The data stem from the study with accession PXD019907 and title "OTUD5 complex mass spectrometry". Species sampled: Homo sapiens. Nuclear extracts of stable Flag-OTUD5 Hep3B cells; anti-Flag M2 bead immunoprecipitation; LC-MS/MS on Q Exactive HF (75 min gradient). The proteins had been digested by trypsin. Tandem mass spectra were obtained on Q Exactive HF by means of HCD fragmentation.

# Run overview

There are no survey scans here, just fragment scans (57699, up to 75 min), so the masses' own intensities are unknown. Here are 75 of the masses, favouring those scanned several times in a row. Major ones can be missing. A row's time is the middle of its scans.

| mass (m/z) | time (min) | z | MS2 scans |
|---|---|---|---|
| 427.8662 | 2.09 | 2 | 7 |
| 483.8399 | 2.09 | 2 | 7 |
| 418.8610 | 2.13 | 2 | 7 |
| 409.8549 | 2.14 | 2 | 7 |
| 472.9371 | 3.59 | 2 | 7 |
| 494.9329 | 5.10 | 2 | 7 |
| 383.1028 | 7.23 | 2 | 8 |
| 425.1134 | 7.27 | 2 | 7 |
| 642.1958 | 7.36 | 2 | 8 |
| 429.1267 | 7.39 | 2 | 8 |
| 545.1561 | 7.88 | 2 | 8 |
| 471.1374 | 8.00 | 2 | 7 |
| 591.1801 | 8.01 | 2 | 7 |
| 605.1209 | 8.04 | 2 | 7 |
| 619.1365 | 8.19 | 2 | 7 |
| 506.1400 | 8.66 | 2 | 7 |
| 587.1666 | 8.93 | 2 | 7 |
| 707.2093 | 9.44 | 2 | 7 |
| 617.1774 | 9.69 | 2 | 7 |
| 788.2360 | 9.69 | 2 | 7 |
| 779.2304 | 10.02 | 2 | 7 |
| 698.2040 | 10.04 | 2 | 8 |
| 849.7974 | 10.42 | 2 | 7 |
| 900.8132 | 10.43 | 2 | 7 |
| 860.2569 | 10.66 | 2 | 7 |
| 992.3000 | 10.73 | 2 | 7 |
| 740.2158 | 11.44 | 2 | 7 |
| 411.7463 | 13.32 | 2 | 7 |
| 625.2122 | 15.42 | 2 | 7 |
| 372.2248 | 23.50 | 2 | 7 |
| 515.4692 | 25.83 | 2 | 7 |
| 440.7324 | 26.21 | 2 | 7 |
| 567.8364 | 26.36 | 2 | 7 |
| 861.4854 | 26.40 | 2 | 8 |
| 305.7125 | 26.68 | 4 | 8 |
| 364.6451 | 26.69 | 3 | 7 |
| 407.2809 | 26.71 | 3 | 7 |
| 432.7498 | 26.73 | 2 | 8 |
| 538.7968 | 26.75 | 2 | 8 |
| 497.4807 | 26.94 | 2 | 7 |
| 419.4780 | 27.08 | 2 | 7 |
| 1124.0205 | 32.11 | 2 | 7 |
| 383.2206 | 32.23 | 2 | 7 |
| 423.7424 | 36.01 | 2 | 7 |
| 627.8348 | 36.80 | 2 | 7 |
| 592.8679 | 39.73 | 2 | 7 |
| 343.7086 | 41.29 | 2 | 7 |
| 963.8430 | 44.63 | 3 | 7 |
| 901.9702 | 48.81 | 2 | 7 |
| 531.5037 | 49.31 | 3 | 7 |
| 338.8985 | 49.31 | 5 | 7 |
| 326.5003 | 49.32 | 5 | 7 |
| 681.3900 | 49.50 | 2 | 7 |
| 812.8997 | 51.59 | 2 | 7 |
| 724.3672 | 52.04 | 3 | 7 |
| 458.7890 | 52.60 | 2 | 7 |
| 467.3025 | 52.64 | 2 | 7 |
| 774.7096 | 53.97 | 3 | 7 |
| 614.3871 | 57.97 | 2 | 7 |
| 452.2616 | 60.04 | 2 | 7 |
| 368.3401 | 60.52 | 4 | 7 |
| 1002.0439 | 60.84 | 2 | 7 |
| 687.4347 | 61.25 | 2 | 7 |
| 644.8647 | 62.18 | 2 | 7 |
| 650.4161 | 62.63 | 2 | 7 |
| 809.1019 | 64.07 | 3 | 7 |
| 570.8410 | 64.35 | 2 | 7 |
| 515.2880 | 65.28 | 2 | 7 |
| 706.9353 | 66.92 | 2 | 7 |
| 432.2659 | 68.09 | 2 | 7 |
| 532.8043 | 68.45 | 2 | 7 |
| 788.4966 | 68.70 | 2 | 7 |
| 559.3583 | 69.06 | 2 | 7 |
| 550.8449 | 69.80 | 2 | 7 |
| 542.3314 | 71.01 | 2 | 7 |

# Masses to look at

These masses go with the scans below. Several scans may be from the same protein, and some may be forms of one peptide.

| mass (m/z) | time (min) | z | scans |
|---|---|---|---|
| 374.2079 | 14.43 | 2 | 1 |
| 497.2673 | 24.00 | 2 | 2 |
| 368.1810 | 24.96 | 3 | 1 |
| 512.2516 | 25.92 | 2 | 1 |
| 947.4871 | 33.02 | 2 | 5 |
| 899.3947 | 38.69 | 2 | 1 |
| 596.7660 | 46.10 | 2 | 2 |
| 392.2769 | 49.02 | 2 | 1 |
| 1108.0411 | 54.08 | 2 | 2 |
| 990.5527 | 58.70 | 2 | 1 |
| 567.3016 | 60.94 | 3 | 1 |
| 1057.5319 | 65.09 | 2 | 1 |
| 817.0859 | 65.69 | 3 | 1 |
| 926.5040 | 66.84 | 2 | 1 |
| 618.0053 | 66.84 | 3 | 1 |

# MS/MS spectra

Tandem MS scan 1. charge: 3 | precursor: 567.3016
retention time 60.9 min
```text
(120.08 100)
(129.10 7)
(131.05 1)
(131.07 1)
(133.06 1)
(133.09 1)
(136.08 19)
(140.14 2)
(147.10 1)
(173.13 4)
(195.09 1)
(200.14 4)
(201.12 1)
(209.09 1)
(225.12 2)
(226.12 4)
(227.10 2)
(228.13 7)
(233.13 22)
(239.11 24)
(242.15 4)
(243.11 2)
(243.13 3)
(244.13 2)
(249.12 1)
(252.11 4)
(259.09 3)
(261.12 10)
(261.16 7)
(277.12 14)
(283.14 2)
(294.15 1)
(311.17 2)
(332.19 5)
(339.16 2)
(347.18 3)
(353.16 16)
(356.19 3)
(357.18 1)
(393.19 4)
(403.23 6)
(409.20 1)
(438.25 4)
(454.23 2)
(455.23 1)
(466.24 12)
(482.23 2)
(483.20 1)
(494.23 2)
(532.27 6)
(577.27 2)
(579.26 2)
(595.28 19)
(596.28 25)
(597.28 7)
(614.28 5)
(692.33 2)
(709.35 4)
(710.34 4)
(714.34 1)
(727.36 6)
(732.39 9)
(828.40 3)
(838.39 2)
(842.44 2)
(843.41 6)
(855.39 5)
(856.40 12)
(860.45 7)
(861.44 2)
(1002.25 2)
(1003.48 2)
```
Identified fragments:
261.16	y(2)
332.19	y(3)
403.23	y(4)
532.27	y(5)
732.39	y(7)
860.45	y(8)
259.09	b(2)
614.28	b(5)
727.36	b(6)
129.10	y(1)-H2O
244.13	y(2)-NH3
842.44	y(8)-H2O
843.41	y(8)-NH3
482.23	b(4)-H2O
483.20	b(4)-NH3
709.35	b(6)-H2O
710.34	b(6)-NH3
Best hit: EELQNLIQSLEAANK
Match confidence: confident, 99%

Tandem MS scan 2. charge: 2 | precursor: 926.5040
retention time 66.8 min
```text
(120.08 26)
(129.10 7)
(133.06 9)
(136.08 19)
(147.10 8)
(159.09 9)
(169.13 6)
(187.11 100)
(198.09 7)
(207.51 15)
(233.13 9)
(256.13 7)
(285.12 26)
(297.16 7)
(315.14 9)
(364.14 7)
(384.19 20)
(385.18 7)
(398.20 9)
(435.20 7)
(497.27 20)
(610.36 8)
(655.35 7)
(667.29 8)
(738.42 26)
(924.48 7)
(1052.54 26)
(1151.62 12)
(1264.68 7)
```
Identified fragments:
187.11	y(2)
256.13	b(3)
384.19	b(4)
497.27	b(5)
610.36	b(6)
738.42	b(7)
924.48	b(8)
1052.54	b(9)
1151.62	b(10)
297.16	internal PAQ
315.14	internal QW
159.09	Imm-W
Best hit: SPAQILQWQVLSNTVPA
Match confidence: confident, 99%

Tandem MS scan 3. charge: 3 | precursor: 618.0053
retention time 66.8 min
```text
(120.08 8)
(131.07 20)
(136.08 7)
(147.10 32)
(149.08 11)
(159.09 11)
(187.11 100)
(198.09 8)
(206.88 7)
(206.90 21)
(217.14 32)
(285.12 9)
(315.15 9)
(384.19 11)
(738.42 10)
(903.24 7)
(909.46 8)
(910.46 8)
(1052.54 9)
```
Same neutral mass as scan 2, in a different charge state and at about the same time. The peaks in common include that scan's b(4), b(7), b(9) and y(2).
Identified fragments:
187.11	y(2)
384.19	b(4)
738.42	b(7)
1052.54	b(9)
315.15	internal QW
159.09	Imm-W
Best hit: SPAQILQWQVLSNTVPA
Match confidence: probable, 90%

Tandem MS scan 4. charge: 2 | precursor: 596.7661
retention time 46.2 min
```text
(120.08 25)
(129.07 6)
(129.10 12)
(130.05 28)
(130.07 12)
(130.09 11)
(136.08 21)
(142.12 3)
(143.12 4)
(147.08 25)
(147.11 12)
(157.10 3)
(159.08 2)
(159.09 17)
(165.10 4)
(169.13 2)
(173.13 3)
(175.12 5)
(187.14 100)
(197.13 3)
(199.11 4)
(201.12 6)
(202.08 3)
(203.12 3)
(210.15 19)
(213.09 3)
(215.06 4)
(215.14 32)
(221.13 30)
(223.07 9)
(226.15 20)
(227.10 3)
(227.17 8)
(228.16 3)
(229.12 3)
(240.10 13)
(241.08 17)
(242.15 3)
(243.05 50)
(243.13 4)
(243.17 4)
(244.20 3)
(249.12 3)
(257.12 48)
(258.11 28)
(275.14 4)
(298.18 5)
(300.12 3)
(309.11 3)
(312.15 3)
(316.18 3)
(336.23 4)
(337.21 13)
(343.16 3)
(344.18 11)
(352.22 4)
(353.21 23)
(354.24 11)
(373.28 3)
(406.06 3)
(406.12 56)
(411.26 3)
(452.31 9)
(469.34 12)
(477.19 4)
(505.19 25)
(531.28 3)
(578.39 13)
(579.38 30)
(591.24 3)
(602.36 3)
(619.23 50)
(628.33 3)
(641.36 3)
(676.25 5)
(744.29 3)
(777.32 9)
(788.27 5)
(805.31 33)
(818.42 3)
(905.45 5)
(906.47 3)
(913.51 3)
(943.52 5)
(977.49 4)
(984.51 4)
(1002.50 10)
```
Identified fragments: -
Best hit: no confident match

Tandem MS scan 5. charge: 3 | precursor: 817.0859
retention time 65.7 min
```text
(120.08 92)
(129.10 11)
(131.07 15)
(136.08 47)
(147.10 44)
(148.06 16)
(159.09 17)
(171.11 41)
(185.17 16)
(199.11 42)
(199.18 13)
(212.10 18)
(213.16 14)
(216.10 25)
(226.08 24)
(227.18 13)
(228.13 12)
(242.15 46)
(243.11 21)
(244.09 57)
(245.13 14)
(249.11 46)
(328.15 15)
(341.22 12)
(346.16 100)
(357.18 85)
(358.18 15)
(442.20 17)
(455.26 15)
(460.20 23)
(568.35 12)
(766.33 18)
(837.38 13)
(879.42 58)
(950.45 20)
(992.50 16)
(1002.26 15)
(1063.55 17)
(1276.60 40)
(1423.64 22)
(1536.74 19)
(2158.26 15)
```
Identified fragments:
148.06	y(1)
249.11	y(2)
346.16	y(3)
460.20	y(4)
244.09	b(2)
357.18	b(3)
1276.60	b(11)
1423.64	b(12)
1536.74	b(13)
328.15	y(3)-H2O
442.20	y(4)-H2O
226.08	b(2)-H2O
216.10	a(2)
171.11	internal VA
185.17	internal IV-CO
199.11	internal PT
199.18	internal LI-CO
212.10	internal NP
213.16	internal IV
227.18	internal LI
242.15	internal IQ
243.11	internal QN
245.13	internal IM
341.22	internal VIQ
455.26	internal VIQN
120.08	Imm-F
136.08	Imm-Y
Best hit: NEIMVAPDKDYFLIVIQNPTE
Match confidence: probable, 90%

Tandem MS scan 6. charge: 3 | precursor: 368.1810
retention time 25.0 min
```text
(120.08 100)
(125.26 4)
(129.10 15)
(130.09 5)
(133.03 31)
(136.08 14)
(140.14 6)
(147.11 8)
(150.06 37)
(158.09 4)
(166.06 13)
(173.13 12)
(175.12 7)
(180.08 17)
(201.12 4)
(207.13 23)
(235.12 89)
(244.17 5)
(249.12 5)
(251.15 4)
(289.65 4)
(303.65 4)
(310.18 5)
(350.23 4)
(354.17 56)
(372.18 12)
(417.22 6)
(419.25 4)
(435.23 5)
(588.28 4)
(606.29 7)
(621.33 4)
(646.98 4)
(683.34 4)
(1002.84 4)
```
Identified fragments:
150.06	y(1)
235.12	b(2)
372.18	b(3)
606.29	b(5)
303.65	b(5)^2+
354.17	b(3)-H2O
588.28	b(5)-H2O
207.13	a(2)
173.13	internal LS-CO
201.12	internal LS
251.15	internal HL
435.23	internal PHLS
120.08	Imm-F
Best hit: HPHPHLSFM
Match confidence: probable, 95%

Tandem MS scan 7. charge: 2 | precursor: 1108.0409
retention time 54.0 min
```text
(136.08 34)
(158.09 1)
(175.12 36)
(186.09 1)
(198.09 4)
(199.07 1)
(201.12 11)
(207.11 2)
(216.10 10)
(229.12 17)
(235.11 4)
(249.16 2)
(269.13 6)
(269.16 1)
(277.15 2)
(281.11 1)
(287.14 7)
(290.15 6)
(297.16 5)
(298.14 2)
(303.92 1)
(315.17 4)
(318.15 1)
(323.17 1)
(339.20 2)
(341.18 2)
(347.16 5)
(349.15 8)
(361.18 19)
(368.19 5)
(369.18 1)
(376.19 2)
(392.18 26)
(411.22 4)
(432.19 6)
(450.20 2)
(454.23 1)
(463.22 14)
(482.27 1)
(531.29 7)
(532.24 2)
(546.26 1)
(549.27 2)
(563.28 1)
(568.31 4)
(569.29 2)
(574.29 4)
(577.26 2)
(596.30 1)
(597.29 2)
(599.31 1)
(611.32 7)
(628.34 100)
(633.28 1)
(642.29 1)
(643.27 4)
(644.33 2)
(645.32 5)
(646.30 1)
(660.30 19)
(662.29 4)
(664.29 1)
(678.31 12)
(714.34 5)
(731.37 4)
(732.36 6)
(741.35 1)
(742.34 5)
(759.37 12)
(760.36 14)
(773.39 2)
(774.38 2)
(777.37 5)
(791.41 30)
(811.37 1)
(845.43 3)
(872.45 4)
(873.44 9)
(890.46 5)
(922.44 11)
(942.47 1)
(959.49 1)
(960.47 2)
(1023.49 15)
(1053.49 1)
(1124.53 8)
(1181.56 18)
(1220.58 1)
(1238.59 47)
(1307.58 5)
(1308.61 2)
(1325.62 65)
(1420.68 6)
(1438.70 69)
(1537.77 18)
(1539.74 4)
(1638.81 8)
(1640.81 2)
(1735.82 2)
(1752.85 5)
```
Identified fragments:
175.12	y(1)
290.15	y(2)
361.18	y(3)
531.29	y(5)
628.34	y(6)
791.41	y(7)
922.44	y(8)
1023.49	y(9)
1124.53	y(10)
1181.56	y(11)
1238.59	y(12)
1325.62	y(13)
1438.70	y(14)
1537.77	y(15)
1638.81	y(16)
1752.85	y(17)
229.12	b(2)
392.18	b(3)
463.22	b(4)
577.26	b(5)
678.31	b(6)
777.37	b(7)
890.46	b(8)
158.09	y(1)-NH3
611.32	y(6)-NH3
773.39	y(7)-H2O
774.38	y(7)-NH3
1220.58	y(12)-H2O
1420.68	y(14)-H2O
1735.82	y(17)-NH3
660.30	b(6)-H2O
759.37	b(7)-H2O
760.36	b(7)-NH3
872.45	b(8)-H2O
873.44	b(8)-NH3
959.49	b(9)-H2O
960.47	b(9)-NH3
201.12	a(2)
549.27	a(5)
186.09	internal AN
198.09	internal NT-H2O
207.11	internal YA-CO
216.10	internal NT
235.11	internal YA
249.16	internal LY-CO
269.13	internal ANT-H2O
277.15	internal LY
287.14	internal ANT
297.16	internal NTV-H2O
315.17	internal NTV
318.15	internal YPG
339.20	internal PGIA
349.15	internal YAN
450.20	internal YANT
454.23	internal PGIAD
136.08	Imm-Y
Best hit: DLYANTVLSGGTTMYPGIADR
Match confidence: confident, 99%

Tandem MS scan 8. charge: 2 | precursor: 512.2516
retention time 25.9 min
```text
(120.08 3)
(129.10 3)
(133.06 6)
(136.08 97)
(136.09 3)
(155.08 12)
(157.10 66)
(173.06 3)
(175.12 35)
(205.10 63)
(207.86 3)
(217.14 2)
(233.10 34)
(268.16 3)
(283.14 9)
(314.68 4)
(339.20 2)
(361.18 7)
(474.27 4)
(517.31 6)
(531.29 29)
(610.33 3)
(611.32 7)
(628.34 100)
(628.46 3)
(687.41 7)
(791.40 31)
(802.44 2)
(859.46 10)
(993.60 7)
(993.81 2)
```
Against scan 7, this peptide measures about 1191.58 Da lighter. Shared peaks include that scan's y(1), y(3), y(5), y(6) and y(7).
Identified fragments:
175.12	y(1)
361.18	y(3)
474.27	y(4)
531.29	y(5)
628.34	y(6)
314.68	y(6)^2+
791.40	y(7)
233.10	b(2)
610.33	y(6)-H2O
611.32	y(6)-NH3
205.10	a(2)
155.08	internal PG
268.16	internal PGI
136.08	Imm-Y
Best hit: TMYPGIADR
Match confidence: confident, 99%

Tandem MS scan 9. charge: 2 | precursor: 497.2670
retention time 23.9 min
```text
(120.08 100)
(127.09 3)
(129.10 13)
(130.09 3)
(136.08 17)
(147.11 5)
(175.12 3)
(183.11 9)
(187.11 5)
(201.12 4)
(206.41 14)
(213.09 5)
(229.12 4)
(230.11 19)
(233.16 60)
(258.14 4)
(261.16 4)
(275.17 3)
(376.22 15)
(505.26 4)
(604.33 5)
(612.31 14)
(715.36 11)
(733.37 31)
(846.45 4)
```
Identified fragments:
147.11	y(1)
275.17	y(2)
376.22	y(3)
505.26	y(4)
604.33	y(5)
733.37	y(6)
846.45	y(7)
261.16	b(2)
129.10	y(1)-H2O
130.09	y(1)-NH3
258.14	y(2)-NH3
715.36	y(6)-H2O
233.16	a(2)
201.12	internal EV-CO
229.12	internal EV
230.11	internal TQ
120.08	Imm-F
Best hit: FIEVETQK
Match confidence: confident, 99%

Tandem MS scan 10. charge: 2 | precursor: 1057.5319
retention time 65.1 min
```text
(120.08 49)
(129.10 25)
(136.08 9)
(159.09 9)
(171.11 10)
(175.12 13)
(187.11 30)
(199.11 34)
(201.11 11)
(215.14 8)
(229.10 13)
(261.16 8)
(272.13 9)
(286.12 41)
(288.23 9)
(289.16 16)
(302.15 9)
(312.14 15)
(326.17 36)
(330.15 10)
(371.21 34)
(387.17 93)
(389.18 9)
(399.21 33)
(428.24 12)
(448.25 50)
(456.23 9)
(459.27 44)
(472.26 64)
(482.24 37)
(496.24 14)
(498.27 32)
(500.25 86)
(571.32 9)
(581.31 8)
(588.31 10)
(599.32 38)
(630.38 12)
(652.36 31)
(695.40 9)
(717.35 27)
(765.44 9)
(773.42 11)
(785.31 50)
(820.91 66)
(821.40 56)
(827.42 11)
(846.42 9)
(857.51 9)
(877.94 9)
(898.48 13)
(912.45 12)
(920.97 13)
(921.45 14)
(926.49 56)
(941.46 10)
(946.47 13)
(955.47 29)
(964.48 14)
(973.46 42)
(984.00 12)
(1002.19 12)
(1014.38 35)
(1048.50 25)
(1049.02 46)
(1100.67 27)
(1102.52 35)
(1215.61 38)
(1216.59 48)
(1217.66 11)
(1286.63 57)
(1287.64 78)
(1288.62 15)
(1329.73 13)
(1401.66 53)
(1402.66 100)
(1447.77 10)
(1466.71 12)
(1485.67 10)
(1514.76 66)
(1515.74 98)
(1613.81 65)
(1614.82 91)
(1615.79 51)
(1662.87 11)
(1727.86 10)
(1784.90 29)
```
Identified fragments:
175.12	y(1)
289.16	y(2)
459.27	y(4)
588.31	y(5)
717.35	y(6)
973.46	y(8)
1102.52	y(9)
1215.61	y(10)
1286.63	y(11)
1401.66	y(12)
1514.76	y(13)
1613.81	y(14)
199.11	b(2)
330.15	b(3)
387.17	b(4)
500.25	b(5)
599.32	b(6)
827.42	b(8)
898.48	b(9)
272.13	y(2)-NH3
955.47	y(8)-H2O
312.14	b(3)-H2O
482.24	b(5)-H2O
581.31	b(6)-H2O
171.11	a(2)
302.15	a(3)
472.26	a(5)
1048.50	p-NH3^2+
286.12	internal PMG
399.21	internal PMGI
1287.64	y(11) isotope
1402.66	y(12) isotope
1614.82	y(14) isotope
Best hit: TPMGIVLDALEQQEEGINR picked at isotope +1
Match confidence: probable, 90%

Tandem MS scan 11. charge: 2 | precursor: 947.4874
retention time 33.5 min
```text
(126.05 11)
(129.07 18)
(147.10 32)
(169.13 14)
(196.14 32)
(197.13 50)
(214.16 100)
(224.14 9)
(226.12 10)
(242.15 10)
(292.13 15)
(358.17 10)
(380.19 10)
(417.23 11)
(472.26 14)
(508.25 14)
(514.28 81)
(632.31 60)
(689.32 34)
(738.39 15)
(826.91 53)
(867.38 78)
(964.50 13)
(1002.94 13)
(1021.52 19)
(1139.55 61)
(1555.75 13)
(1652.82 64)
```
Identified fragments: -
Best hit: no confident match

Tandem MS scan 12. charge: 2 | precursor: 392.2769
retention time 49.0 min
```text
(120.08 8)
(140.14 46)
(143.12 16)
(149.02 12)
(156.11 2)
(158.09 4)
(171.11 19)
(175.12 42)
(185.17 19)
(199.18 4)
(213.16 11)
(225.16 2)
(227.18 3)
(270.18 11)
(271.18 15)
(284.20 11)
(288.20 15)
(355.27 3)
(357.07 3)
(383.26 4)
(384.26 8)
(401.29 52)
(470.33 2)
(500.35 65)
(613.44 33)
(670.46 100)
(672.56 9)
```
Identified fragments:
175.12	y(1)
288.20	y(2)
401.29	y(3)
500.35	y(4)
613.44	y(5)
171.11	b(2)
284.20	b(3)
383.26	b(4)
158.09	y(1)-NH3
271.18	y(2)-NH3
384.26	y(3)-NH3
143.12	a(2)
355.27	a(4)
185.17	internal LV-CO
199.18	internal LL-CO
213.16	internal LV
227.18	internal LL
Best hit: VALVLLR
Match confidence: confident, 99%

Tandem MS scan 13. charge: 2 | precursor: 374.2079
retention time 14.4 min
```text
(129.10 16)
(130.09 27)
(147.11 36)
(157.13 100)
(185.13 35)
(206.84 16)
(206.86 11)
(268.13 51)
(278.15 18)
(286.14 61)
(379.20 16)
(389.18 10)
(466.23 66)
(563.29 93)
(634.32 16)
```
Identified fragments:
147.11	y(1)
278.15	y(2)
379.20	y(3)
466.23	y(4)
563.29	y(5)
634.32	y(6)
185.13	b(2)
129.10	y(1)-H2O
130.09	y(1)-NH3
157.13	a(2)
268.13	internal PST-H2O
286.14	internal PST
Best hit: LAPSTMK
Match confidence: confident, 99%

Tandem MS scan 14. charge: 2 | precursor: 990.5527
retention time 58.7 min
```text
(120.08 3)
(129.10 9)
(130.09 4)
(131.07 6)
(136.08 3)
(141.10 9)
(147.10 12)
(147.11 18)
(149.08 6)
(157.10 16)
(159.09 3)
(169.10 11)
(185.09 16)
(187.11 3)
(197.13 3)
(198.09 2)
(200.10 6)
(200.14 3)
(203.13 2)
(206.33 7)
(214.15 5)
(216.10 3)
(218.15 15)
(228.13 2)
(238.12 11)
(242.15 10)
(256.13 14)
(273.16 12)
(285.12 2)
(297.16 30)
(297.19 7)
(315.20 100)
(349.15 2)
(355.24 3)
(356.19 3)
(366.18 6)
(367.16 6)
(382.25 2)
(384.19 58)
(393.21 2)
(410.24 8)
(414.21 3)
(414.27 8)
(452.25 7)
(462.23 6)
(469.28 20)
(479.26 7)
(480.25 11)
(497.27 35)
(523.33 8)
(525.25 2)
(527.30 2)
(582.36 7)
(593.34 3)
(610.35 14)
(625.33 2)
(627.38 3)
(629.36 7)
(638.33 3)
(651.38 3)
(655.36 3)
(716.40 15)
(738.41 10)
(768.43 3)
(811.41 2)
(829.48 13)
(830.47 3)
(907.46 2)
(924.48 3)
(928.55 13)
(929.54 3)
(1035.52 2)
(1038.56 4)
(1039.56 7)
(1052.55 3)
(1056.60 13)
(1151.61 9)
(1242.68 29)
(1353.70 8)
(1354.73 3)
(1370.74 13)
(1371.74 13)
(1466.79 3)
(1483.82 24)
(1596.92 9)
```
Compared with scan 3, the neutral mass is about 128.10 Da heavier. The peaks in common include scan 3's b(4), b(7) and b(9). Moved by the same mass: that scan's y(2) to 315.20 (y(3) here).
Identified fragments:
147.11	y(1)
218.15	y(2)
315.20	y(3)
414.27	y(4)
629.36	y(6)
716.40	y(7)
829.48	y(8)
928.55	y(9)
1056.60	y(10)
1242.68	y(11)
1370.74	y(12)
1483.82	y(13)
1596.92	y(14)
185.09	b(2)
256.13	b(3)
384.19	b(4)
497.27	b(5)
610.35	b(6)
738.41	b(7)
924.48	b(8)
1052.55	b(9)
1151.61	b(10)
129.10	y(1)-H2O
130.09	y(1)-NH3
200.14	y(2)-H2O
297.19	y(3)-H2O
1039.56	y(10)-NH3
1353.70	y(12)-NH3
1466.79	y(13)-NH3
238.12	b(3)-H2O
366.18	b(4)-H2O
367.16	b(4)-NH3
479.26	b(5)-H2O
480.25	b(5)-NH3
593.34	b(6)-NH3
907.46	b(8)-NH3
1035.52	b(9)-NH3
157.10	a(2)
228.13	a(3)
356.19	a(4)
469.28	a(5)
582.36	a(6)
141.10	internal PA-CO
169.10	internal PA
197.13	internal VP
198.09	internal NT-H2O
200.10	internal AQ
214.15	internal QI-CO
216.10	internal NT
242.15	internal QI
297.16	internal PAQ
355.24	internal QIL
410.24	internal PAQI
414.21	internal WQV
523.33	internal PAQIL
527.30	internal WQVL
651.38	internal PAQILQ
159.09	Imm-W
1371.74	y(12) isotope
Best hit: SPAQILQWQVLSNTVPAK
Match confidence: confident, 99%

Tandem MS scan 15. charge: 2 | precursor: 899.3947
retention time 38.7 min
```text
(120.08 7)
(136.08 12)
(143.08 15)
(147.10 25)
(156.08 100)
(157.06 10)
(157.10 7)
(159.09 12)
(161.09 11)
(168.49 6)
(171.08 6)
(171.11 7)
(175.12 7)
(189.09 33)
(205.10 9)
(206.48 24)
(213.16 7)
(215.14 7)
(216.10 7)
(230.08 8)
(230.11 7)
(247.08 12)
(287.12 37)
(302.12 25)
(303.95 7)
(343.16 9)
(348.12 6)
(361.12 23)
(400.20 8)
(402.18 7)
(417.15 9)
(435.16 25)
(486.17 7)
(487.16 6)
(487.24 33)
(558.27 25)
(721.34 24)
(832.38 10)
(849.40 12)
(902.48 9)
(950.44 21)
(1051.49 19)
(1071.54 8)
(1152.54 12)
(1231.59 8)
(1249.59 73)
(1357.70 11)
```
Identified fragments:
156.08	y(1)
287.12	y(2)
400.20	y(3)
487.24	y(4)
558.27	y(5)
721.34	y(6)
849.40	y(7)
950.44	y(8)
1051.49	y(9)
1152.54	y(10)
1249.59	y(11)
189.09	b(2)
435.16	b(4)
832.38	y(7)-NH3
1231.59	y(11)-H2O
171.08	b(2)-H2O
302.12	b(3)-H2O
417.15	b(4)-H2O
161.09	a(2)
230.08	internal DN
230.11	internal TQ
247.08	internal MD
348.12	internal TMD
361.12	internal MDN
136.08	Imm-Y
Best hit: STMDNPTTTQYASLMH
Match confidence: confident, 99%

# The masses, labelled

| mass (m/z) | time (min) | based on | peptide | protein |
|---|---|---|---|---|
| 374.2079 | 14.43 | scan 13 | LAPSTMK | ACTG1 (or a close relative) |
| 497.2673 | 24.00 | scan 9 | FIEVETQK | TIMM8A |
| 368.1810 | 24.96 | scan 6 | HPHPHLSFM | CSN3 of Bos taurus, a contaminant |
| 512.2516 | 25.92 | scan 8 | TMYPGIADR | ACTG1 (or a close relative) |
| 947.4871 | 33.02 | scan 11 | unknown | - |
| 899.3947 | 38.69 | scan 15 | STMDNPTTTQYASLMH | DYNLRB1 |
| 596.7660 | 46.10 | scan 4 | unknown | - |
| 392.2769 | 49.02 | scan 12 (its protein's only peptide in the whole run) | VALVLLR | TBC1D10B (rests on one peptide) |
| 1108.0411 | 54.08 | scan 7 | DLYANTVLSGGTTMYPGIADR | ACTG1 (or a close relative) |
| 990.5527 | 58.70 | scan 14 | SPAQILQWQVLSNTVPAK | CSN3 of Bos taurus, a contaminant |
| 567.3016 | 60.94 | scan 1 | EELQNLIQSLEAANK | COMMD8 |
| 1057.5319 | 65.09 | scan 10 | TPMGIVLDALEQQEEGINR picked at isotope +1 | ARL6IP5 |
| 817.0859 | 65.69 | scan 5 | NEIMVAPDKDYFLIVIQNPTE | DYNLRB1 |
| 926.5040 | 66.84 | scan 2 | SPAQILQWQVLSNTVPA | CSN3 of Bos taurus, a contaminant |
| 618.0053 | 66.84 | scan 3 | SPAQILQWQVLSNTVPA | CSN3 of Bos taurus, a contaminant |

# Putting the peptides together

- Scans 2, 3, 6 and 14: 3 peptides of Kappa-casein (CSN3, P02668, Bos taurus), a common contaminant. These scans cover residues 90-107 and 119-127 of its 190 residues.
- Scans 5 and 15: 2 peptides of Dynein light chain roadblock-type 1 (DYNLRB1, Q9NP97). These scans cover residues 32-47 and 76-96 of its 96 residues.
- Scans 7, 8 and 13: 3 peptides of Actin, cytoplasmic 2 (ACTG1, P63261). These scans cover residues 292-312 and 320-326 of its 375 residues. Each could also come from a close relative.